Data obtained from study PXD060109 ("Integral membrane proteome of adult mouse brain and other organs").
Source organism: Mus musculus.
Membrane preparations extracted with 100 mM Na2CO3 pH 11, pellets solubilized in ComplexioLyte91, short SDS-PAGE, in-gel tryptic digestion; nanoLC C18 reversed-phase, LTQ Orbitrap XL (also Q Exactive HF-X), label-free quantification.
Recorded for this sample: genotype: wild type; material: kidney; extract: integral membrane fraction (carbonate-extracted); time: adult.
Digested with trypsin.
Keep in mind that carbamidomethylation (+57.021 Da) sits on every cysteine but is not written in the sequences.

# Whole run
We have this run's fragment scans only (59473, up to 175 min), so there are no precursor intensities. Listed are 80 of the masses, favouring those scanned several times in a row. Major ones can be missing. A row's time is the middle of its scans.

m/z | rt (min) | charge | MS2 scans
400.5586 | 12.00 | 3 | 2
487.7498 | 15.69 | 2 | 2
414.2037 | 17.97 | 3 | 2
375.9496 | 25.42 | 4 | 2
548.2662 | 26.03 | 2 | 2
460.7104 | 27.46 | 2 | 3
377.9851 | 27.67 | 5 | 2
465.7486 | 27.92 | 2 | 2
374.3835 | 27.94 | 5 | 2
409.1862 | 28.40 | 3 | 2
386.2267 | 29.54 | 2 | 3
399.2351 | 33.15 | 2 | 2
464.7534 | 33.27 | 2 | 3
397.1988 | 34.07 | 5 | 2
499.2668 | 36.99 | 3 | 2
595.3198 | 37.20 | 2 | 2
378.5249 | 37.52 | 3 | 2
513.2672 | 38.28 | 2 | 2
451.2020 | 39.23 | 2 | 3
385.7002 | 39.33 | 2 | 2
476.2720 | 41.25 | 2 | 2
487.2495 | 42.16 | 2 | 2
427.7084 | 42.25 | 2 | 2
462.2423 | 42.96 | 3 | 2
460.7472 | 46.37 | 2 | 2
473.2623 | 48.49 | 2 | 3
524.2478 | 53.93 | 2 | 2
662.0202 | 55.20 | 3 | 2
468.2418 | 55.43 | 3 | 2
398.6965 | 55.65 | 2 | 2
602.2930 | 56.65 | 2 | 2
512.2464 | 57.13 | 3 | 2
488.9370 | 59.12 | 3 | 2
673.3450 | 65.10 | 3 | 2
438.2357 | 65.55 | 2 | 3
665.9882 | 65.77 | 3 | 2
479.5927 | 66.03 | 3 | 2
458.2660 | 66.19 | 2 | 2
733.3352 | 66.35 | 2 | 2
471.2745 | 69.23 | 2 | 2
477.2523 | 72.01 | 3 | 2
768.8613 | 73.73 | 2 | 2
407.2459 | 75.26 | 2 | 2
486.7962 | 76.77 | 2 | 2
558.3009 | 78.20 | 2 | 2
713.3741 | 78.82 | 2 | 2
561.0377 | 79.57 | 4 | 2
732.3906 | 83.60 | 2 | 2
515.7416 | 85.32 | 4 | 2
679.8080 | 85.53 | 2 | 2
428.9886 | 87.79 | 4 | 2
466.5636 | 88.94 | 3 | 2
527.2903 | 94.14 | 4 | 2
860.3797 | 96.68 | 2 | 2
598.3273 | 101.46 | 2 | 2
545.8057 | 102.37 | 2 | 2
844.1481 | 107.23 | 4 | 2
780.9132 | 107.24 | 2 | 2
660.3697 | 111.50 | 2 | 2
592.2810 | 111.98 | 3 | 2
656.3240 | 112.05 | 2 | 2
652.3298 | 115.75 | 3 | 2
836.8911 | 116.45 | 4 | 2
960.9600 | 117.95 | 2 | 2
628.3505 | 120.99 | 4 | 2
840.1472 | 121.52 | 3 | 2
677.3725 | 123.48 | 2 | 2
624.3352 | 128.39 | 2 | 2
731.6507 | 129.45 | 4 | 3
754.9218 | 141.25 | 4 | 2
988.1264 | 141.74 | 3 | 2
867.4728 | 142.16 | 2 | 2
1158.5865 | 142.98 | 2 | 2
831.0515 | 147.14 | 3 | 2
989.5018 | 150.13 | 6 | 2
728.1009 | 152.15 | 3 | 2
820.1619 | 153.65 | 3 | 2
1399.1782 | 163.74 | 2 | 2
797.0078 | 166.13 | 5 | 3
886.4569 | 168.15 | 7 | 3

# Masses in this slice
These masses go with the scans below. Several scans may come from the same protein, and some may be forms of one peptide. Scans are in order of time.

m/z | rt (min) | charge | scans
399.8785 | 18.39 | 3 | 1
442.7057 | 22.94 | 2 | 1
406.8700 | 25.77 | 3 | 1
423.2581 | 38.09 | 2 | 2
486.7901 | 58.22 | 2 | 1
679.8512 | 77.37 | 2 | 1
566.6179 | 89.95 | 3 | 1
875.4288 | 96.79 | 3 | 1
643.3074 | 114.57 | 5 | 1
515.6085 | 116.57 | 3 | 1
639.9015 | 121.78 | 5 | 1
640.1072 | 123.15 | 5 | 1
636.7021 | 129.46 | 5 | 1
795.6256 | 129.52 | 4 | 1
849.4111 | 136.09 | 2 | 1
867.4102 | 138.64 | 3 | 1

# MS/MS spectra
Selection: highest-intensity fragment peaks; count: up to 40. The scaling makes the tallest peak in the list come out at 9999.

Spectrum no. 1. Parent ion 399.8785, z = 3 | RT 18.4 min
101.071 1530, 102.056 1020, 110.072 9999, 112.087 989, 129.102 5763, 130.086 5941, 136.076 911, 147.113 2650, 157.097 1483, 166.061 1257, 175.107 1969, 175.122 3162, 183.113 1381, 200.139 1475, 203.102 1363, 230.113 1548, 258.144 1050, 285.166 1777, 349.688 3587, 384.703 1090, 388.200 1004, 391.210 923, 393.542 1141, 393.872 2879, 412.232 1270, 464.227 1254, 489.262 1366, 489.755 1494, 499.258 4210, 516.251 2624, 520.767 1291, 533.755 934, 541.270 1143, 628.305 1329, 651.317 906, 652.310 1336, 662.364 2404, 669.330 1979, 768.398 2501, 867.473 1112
Possible identities:
1) TTQVVQEHQK | very high, 99%
Identified fragments: 101.071 -> imm. Q, 102.056 -> imm. E, 110.072 -> imm. H, 129.102 -> y1-18, 130.086 -> y1-17, 147.113 -> y1, 175.107 -> a2, 203.102 -> b2, 230.113 -> int(TQ), 258.144 -> y2-17, 384.703 -> y6(2+), 393.872 -> parent-18(3+), 412.232 -> y3, 489.262 -> y8-18(2+), 489.755 -> y8-17(2+), 541.270 -> y4, 651.317 -> y5-18, 652.310 -> y5-17, 669.330 -> y5, 768.398 -> y6, 867.473 -> y7

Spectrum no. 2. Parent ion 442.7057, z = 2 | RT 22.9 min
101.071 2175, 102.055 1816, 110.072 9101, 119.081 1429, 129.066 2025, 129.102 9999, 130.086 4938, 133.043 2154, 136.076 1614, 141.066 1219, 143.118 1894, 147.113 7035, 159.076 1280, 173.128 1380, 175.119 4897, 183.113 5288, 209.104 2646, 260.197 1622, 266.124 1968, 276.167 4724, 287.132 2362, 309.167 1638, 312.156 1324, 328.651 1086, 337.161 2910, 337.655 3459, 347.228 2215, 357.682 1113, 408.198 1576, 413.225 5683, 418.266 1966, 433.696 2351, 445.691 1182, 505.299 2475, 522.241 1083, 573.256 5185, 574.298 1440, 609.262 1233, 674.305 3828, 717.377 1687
Possible identities:
1) [Gln->pyro-Glu]-QVTCHTR | very high, 99%
Identified fragments: 101.071 -> imm. Q, 110.072 -> imm. H, 133.043 -> imm. C(cam), 175.119 -> y1, 183.113 -> a2, 276.167 -> y2, 287.132 -> y4(2+), 312.156 -> b3, 328.651 -> y5-18(2+), 337.655 -> y5(2+), 413.225 -> y3, 433.696 -> parent-18(2+), 573.256 -> y4, 674.305 -> y5

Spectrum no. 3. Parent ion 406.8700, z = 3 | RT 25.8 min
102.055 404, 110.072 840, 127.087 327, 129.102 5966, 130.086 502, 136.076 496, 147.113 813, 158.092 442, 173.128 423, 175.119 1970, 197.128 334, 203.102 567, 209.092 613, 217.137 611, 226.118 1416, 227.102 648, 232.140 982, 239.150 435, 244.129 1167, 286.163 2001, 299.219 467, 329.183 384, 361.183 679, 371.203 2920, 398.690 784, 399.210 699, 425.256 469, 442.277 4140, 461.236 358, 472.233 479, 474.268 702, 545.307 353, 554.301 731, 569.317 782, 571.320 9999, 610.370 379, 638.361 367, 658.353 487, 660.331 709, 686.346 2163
Possible identities:
1) TEEAKDAEAVR | high, 90%
Identified fragments: 102.055 -> imm. E, 158.092 -> y1-17, 175.119 -> y1, 203.102 -> a2, 474.268 -> y4, 545.307 -> y5, 660.331 -> y6

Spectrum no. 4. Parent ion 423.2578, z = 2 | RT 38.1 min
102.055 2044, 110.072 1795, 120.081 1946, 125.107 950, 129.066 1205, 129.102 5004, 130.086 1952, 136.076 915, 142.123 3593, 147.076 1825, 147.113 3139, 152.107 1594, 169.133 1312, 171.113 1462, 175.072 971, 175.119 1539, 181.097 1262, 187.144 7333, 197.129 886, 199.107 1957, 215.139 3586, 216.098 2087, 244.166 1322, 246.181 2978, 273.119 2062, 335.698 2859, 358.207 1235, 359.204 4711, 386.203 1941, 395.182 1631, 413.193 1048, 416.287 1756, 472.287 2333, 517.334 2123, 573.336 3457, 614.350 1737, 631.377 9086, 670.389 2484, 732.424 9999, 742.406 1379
Possible identities:
1) LTNTGIVK | very high, 99%
Identified fragments: 129.102 -> y1-18, 130.086 -> y1-17, 147.113 -> y1, 171.113 -> int(GI), 187.144 -> a2, 197.129 -> b2-18, 215.139 -> b2, 216.098 -> int(TN), 246.181 -> y2, 273.119 -> int(NTG), 386.203 -> int(NTGI), 416.287 -> y4, 517.334 -> y5, 614.350 -> y6-17, 631.377 -> y6, 732.424 -> y7

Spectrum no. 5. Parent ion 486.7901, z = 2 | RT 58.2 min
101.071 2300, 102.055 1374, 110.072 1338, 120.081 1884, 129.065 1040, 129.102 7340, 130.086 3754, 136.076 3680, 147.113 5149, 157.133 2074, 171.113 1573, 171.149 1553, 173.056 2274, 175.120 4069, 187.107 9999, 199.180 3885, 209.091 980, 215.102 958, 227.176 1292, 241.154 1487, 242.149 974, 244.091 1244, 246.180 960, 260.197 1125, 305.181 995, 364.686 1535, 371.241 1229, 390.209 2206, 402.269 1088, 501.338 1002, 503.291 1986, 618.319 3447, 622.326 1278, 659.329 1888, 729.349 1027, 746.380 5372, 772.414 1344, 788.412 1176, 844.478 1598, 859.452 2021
Possible identities:
1) KDDALIGLK | high, 90%
Identified fragments: 129.102 -> y1-18, 130.086 -> y1-17, 147.113 -> y1, 260.197 -> y2, 844.478 -> y8

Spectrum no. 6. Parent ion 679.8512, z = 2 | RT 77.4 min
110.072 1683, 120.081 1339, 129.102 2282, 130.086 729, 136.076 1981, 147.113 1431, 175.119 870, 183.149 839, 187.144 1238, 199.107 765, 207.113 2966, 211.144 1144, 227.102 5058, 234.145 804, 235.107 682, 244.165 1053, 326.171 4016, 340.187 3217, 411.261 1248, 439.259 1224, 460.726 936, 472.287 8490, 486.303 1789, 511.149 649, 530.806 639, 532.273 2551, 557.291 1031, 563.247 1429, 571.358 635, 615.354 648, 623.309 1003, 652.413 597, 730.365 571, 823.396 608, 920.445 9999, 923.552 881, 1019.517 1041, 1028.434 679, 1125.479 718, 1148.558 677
Possible identities:
1) IPEVPGSFPSSNK | very high, 99%
Identified fragments: 120.081 -> imm. F, 129.102 -> y1-18, 130.086 -> y1-17, 147.113 -> y1, 183.149 -> a2, 211.144 -> b2, 326.171 -> int(PEV), 340.187 -> b3, 411.261 -> a4, 439.259 -> b4, 460.726 -> y9(2+), 532.273 -> y5, 623.309 -> y12(2+), 823.396 -> y8, 920.445 -> y9, 1019.517 -> y10, 1148.558 -> y11

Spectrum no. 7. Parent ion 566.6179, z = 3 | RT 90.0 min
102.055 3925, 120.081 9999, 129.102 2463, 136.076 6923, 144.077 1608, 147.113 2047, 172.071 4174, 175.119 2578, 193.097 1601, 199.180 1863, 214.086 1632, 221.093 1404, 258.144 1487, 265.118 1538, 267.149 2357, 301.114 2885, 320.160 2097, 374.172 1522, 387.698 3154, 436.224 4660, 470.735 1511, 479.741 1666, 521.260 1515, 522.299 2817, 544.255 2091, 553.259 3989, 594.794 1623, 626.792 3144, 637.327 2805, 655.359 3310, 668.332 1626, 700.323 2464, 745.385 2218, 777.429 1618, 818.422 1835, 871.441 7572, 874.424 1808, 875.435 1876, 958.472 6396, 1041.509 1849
Possible identities:
1) EYVGYVLENENIQK | low, 60%
Identified fragments: 102.055 -> a1, 129.102 -> y1-18, 136.076 -> imm. Y, 147.113 -> y1, 258.144 -> y2-17, 265.118 -> a2, 374.172 -> b3-18, 436.224 -> y11(3+), 745.385 -> y6, 874.424 -> y7

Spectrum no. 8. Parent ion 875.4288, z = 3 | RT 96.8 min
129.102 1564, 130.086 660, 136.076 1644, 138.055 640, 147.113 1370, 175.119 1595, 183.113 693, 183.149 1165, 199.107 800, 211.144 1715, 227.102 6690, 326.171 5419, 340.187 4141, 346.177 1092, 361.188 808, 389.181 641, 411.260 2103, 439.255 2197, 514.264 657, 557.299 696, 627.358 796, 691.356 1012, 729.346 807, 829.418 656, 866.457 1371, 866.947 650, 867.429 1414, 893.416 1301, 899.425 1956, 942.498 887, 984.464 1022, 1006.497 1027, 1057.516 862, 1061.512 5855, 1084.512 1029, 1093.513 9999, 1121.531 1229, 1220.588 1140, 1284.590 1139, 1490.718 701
Against scan 6, this peptide measures about 1265.58 Da heavier. Recurring here: that scan's b2, b3 and b4. Moved by the same mass, divided by the ion's charge: that scan's y9(2+) to 1093.513 (y20(2+) here).
Possible identities:
1) IPEVPGSFPSSNKYDLSDM[Oxidation]NAIAR | high, 90%
Identified fragments: 136.076 -> imm. Y, 175.119 -> y1, 183.149 -> a2, 199.107 -> int(PE-28), 211.144 -> b2, 227.102 -> int(PE), 326.171 -> int(PEV), 340.187 -> b3, 389.181 -> int(PGSF), 411.260 -> a4, 439.255 -> b4, 514.264 -> int(PSSNK), 627.358 -> y6-64, 691.356 -> y6, 829.418 -> y8-64, 867.429 -> y16-64(2+), 893.416 -> y8, 899.425 -> y16(2+), 942.498 -> y9-64, 1006.497 -> y9, 1061.512 -> y20-64(2+), 1084.512 -> y20-18(2+), 1093.513 -> y20(2+), 1121.531 -> y10, 1220.588 -> y11-64, 1284.590 -> y11

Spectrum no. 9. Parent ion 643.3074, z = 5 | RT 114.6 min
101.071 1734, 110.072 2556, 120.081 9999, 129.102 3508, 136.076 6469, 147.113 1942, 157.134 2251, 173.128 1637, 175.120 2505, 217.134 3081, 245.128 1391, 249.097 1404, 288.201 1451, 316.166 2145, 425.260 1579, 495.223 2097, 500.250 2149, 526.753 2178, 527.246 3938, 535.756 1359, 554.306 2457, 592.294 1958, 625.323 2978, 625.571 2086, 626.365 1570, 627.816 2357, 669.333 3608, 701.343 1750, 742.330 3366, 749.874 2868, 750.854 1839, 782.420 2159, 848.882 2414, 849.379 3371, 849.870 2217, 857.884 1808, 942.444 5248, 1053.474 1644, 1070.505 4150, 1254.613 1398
Possible identities:
1) QHHLFANKFDM[Oxidation]DVDPFAIQCLDEHLR | high, 90%
Identified fragments: 101.071 -> a1, 110.072 -> imm. H, 120.081 -> imm. F, 175.120 -> y1, 217.134 -> int(PF-28), 245.128 -> int(PF), 249.097 -> b2-17, 288.201 -> y2, 316.166 -> int(PFA), 425.260 -> y3, 500.250 -> y12(3+), 526.753 -> y8-18(2+), 527.246 -> y8-17(2+), 535.756 -> y8(2+), 554.306 -> y4, 592.294 -> y9(2+), 627.816 -> y10(2+), 669.333 -> y5, 701.343 -> y11(2+), 742.330 -> b12-17(2+), 749.874 -> y12(2+), 782.420 -> y6, 848.882 -> b14-18(2+), 849.379 -> b14-17(2+), 857.884 -> b14(2+), 942.444 -> y7, 1053.474 -> y8-17, 1070.505 -> y8, 1254.613 -> y10

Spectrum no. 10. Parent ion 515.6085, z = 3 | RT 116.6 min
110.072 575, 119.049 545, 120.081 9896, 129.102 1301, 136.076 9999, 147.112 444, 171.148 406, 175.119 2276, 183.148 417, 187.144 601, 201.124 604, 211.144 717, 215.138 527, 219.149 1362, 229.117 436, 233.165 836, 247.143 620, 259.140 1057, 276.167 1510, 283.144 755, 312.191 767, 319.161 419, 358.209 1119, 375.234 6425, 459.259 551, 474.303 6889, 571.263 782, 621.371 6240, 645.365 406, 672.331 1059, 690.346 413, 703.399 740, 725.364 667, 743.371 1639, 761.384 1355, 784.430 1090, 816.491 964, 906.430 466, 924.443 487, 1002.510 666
Possible identities:
1) TPLFSGSAYFVVTR | very high, 99%
Identified fragments: 120.081 -> imm. F, 136.076 -> imm. Y, 175.119 -> y1, 183.148 -> int(PL-28), 201.124 -> int(VT), 211.144 -> int(PL), 219.149 -> int(FV-28), 247.143 -> int(FV), 259.140 -> y2-17, 276.167 -> y2, 312.191 -> b3, 358.209 -> y3-17, 375.234 -> y3, 459.259 -> b4, 474.303 -> y4, 621.371 -> y5, 672.331 -> b7-18, 690.346 -> b7, 743.371 -> b8-18, 761.384 -> b8, 784.430 -> y6, 906.430 -> b9-18, 924.443 -> b9

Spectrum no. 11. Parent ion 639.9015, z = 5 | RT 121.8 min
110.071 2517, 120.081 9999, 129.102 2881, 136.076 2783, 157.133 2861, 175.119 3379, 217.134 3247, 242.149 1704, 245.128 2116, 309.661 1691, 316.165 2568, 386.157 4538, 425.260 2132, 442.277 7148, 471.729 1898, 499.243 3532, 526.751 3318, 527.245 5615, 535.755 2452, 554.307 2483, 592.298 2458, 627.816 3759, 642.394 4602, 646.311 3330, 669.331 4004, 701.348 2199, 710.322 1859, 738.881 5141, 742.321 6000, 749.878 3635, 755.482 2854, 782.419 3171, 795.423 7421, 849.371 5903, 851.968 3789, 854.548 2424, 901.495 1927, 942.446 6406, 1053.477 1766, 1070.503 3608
Compared with scan 9, the neutral mass is about 17.03 Da lighter. Shared peaks include scan 9's y6, y7, y8, y8(2+), y9(2+), y10(2+), y11(2+) and y12(2+). Shifted by that mass, divided by the ion's charge: scan 9's b14(2+) to 849.371.
Possible identities:
1) [Gln->pyro-Glu]-QHHLFANKFDM[Oxidation]DVDPFAIQCLDEHLR | very high, 99%
Identified fragments: 110.071 -> imm. H, 120.081 -> imm. F, 175.119 -> y1, 217.134 -> int(PF-28), 242.149 -> int(IQ), 245.128 -> int(PF), 316.165 -> int(PFA), 386.157 -> b3, 425.260 -> y3, 471.729 -> y7(2+), 499.243 -> b4, 526.751 -> y8-18(2+), 527.245 -> y8-17(2+), 535.755 -> y8(2+), 554.307 -> y4, 592.298 -> y9(2+), 627.816 -> y10(2+), 646.311 -> b5, 669.331 -> y5, 701.348 -> y11(2+), 742.321 -> b12(2+), 749.878 -> y12(2+), 782.419 -> y6, 849.371 -> b14(2+), 942.446 -> y7, 1053.477 -> y8-17, 1070.503 -> y8

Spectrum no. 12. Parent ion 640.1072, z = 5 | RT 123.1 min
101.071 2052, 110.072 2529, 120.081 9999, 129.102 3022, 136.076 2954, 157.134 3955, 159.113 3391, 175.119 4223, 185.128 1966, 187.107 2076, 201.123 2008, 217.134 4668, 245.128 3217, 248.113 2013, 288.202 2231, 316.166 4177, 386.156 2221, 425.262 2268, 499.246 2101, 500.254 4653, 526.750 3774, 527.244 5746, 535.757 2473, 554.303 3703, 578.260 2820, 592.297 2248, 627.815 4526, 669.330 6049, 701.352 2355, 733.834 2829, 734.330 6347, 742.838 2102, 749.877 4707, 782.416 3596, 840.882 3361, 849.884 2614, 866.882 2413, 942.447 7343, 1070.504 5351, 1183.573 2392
Relative to scan 9, the neutral mass is about 16.00 Da lighter. Recurring here: that scan's y7, y8, y8(2+), y9(2+), y10(2+), y11(2+), y12(2+) and y12(3+). Moved by the same mass, divided by the ion's charge: that scan's b14(2+) to 849.884.
Possible identities:
1) QHHLFANKFDMDVDPFAIQCLDEHLR | very high, 99%
Identified fragments: 101.071 -> a1, 110.072 -> imm. H, 120.081 -> imm. F, 157.134 -> int(AI-28), 175.119 -> y1, 185.128 -> int(AI), 217.134 -> int(PF-28), 245.128 -> int(PF), 248.113 -> b2-18, 288.202 -> y2, 316.166 -> int(PFA), 386.156 -> b3-17, 425.262 -> y3, 499.246 -> b4-17, 500.254 -> y12(3+), 526.750 -> y8-18(2+), 527.244 -> y8-17(2+), 535.757 -> y8(2+), 554.303 -> y4, 592.297 -> y9(2+), 627.815 -> y10(2+), 669.330 -> y5, 701.352 -> y11(2+), 733.834 -> b12-18(2+), 734.330 -> b12-17(2+), 742.838 -> b12(2+), 749.877 -> y12(2+), 782.416 -> y6, 840.882 -> b14-18(2+), 849.884 -> b14(2+), 942.447 -> y7, 1070.504 -> y8

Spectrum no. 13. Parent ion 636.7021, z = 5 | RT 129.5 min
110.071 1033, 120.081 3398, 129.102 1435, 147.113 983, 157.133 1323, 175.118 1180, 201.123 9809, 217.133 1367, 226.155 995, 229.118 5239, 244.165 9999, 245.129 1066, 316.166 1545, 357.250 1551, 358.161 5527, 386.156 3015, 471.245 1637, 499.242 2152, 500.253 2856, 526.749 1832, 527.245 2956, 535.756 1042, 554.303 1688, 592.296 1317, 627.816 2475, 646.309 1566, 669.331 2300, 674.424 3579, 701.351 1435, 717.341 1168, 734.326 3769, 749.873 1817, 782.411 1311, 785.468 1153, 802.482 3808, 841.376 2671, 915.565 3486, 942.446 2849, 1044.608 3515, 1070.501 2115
Compared with scan 11, the neutral mass is about 16.00 Da lighter. Shared peaks include scan 11's y6, y7, y8, y8(2+), y9(2+), y10(2+), y11(2+) and y12(2+). Shifted by that mass, divided by the ion's charge: scan 11's b12(2+) to 734.326, b14(2+) to 841.376.
Possible identities:
1) [Gln->pyro-Glu]-QHHLFANKFDMDVDPFAIQCLDEHLR | very high, 99%
Identified fragments: 110.071 -> imm. H, 120.081 -> imm. F, 175.118 -> y1, 217.133 -> int(PF-28), 245.129 -> int(PF), 316.166 -> int(PFA), 358.161 -> a3, 386.156 -> b3, 471.245 -> b8-18(2+), 499.242 -> b4, 500.253 -> y12(3+), 526.749 -> y8-18(2+), 527.245 -> y8-17(2+), 535.756 -> y8(2+), 554.303 -> y4, 592.296 -> y9(2+), 627.816 -> y10(2+), 646.309 -> b5, 669.331 -> y5, 701.351 -> y11(2+), 717.341 -> b6, 734.326 -> b12(2+), 749.873 -> y12(2+), 782.411 -> y6, 841.376 -> b14(2+), 942.446 -> y7, 1070.501 -> y8
Another precursor seems to contribute: DIELQGFLIPK, 2+, precursor 636.86. Ions: 147.113 -> y1, 229.118 -> b2, 244.165 -> y2, 357.250 -> y3, 674.424 -> y6, 802.482 -> y7, 915.565 -> y8, 1044.608 -> y9

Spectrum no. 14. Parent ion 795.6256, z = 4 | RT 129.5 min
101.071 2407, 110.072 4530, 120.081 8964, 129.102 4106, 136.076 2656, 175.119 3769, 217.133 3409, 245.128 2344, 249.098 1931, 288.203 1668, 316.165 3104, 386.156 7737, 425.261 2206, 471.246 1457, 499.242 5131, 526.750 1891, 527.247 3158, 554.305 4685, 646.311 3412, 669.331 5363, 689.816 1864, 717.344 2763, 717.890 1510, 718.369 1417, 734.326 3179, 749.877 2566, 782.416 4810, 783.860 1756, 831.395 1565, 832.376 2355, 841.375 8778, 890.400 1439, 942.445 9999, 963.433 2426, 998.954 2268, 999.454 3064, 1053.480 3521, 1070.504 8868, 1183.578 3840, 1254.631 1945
Same neutral mass as scan 13, at another charge and at about the same time. Shared peaks include that scan's b14(2+), y1, y4, y5, y6, y7, y8 and y12(2+).
Possible identities:
1) [Gln->pyro-Glu]-QHHLFANKFDMDVDPFAIQCLDEHLR | very high, 99%
Identified fragments: 101.071 -> imm. Q, 110.072 -> imm. H, 120.081 -> imm. F, 175.119 -> y1, 217.133 -> int(PF-28), 245.128 -> int(PF), 249.098 -> b2, 288.203 -> y2, 316.165 -> int(PFA), 386.156 -> b3, 425.261 -> y3, 471.246 -> a4, 499.242 -> b4, 526.750 -> y8-18(2+), 527.247 -> y8-17(2+), 554.305 -> y4, 646.311 -> b5, 669.331 -> y5, 717.344 -> b6, 734.326 -> b12(2+), 749.877 -> y12(2+), 782.416 -> y6, 783.860 -> b13(2+), 831.395 -> b7, 832.376 -> b14-18(2+), 841.375 -> b14(2+), 942.445 -> y7, 963.433 -> b16(2+), 998.954 -> b17(2+), 999.454 -> b17(2+) iso1, 1053.480 -> y8-17, 1070.504 -> y8, 1183.578 -> y9, 1254.631 -> y10

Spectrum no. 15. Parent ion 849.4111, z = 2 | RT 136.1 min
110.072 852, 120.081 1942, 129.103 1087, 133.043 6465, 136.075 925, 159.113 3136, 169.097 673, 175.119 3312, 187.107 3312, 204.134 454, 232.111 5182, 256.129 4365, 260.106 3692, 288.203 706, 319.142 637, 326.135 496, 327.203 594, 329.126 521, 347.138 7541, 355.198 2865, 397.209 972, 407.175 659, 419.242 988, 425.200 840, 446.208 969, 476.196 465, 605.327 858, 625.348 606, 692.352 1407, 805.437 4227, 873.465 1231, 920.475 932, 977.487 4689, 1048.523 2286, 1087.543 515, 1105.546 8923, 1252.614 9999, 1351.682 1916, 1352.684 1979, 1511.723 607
Possible identities:
1) SVCVFGAGDLSWMLR | very high, 99%
Identified fragments: 120.081 -> imm. F, 133.043 -> imm. C(cam), 159.113 -> a2, 169.097 -> b2-18, 175.119 -> y1, 187.107 -> b2, 232.111 -> int(VC-28), 260.106 -> int(VC), 288.203 -> y2, 319.142 -> a3, 329.126 -> b3-18, 347.138 -> b3, 407.175 -> int(CVF), 419.242 -> y3, 446.208 -> b4, 605.327 -> y4, 692.352 -> y5, 805.437 -> y6, 977.487 -> y8, 1048.523 -> y9, 1087.543 -> y10-18, 1105.546 -> y10, 1252.614 -> y11, 1351.682 -> y12, 1352.684 -> y12 iso1, 1511.723 -> y13

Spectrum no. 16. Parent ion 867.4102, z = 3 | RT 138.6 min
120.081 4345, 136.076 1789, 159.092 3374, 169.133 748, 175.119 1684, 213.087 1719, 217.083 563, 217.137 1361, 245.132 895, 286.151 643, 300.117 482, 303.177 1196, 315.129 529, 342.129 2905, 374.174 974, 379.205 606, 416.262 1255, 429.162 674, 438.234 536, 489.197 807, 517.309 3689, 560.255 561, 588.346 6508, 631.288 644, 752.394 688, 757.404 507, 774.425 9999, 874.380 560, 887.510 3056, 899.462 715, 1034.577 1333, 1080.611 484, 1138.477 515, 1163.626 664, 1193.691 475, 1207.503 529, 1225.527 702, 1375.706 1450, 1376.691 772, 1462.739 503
Possible identities:
1) LMEWAQDTYSPDEFLWATIQR | very high, 99%
Identified fragments: 120.081 -> imm. F, 136.076 -> imm. Y, 159.092 -> imm. W, 175.119 -> y1, 213.087 -> int(PD), 217.083 -> int(DT), 217.137 -> a2, 245.132 -> b2, 286.151 -> y2-17, 300.117 -> int(SPD), 303.177 -> y2, 315.129 -> int(AQD), 342.129 -> int(PDE), 374.174 -> b3, 379.205 -> y6-17(2+), 416.262 -> y3, 429.162 -> int(SPDE), 489.197 -> int(PDEF), 517.309 -> y4, 560.255 -> b4, 588.346 -> y5, 631.288 -> b5, 757.404 -> y6-17, 774.425 -> y6, 874.380 -> b7, 887.510 -> y7, 1034.577 -> y8, 1138.477 -> b9, 1163.626 -> y9, 1207.503 -> b10-18, 1225.527 -> b10, 1375.706 -> y11, 1462.739 -> y12

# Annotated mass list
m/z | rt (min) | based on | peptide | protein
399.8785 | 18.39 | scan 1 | TTQVVQEHQK | Galns
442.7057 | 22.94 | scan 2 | [Gln->pyro-Glu]-QVTCHTR | Usp30
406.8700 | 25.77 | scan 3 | TEEAKDAEAVR | Coq2
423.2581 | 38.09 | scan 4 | LTNTGIVK | Gcnt1
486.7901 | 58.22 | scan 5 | KDDALIGLK | Coq2
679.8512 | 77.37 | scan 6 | IPEVPGSFPSSNK | Gcnt1
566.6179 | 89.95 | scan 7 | EYVGYVLENENIQK (uncertain) | Gcnt1, if the peptide is right
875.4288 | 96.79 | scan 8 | IPEVPGSFPSSNKYDLSDM[Oxidation]NAIAR | Gcnt1
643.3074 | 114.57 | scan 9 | QHHLFANKFDM[Oxidation]DVDPFAIQCLDEHLR | Gcnt1
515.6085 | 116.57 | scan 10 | TPLFSGSAYFVVTR | Gcnt1
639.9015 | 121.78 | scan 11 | [Gln->pyro-Glu]-QHHLFANKFDM[Oxidation]DVDPFAIQCLDEHLR | Gcnt1
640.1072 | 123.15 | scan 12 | QHHLFANKFDMDVDPFAIQCLDEHLR | Gcnt1
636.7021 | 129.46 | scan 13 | [Gln->pyro-Glu]-QHHLFANKFDMDVDPFAIQCLDEHLR | Gcnt1
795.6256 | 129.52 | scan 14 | [Gln->pyro-Glu]-QHHLFANKFDMDVDPFAIQCLDEHLR | Gcnt1
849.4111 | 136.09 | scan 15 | SVCVFGAGDLSWMLR | Gcnt1
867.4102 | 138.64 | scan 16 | LMEWAQDTYSPDEFLWATIQR | Gcnt1

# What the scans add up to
- Scans 3 and 5: 2 peptides of 4-hydroxybenzoate polyprenyltransferase, mitochondrial (Coq2, Q66JT7). These scans cover residues 257-265 and 357-367 of its 374 residues.
- Scans 4, 6, 8, 9, 10, 11, 12, 13, 14, 15 and 16: 7 peptides of Beta-1,3-galactosyl-O-glycosyl-glycoprotein beta-1,6-N-acetylglucosaminyltransferase (Gcnt1, Q09324). These scans cover residues 266-273, 280-293, 308-352 and 379-419 of its 428 residues. Scan 7 may belong here too.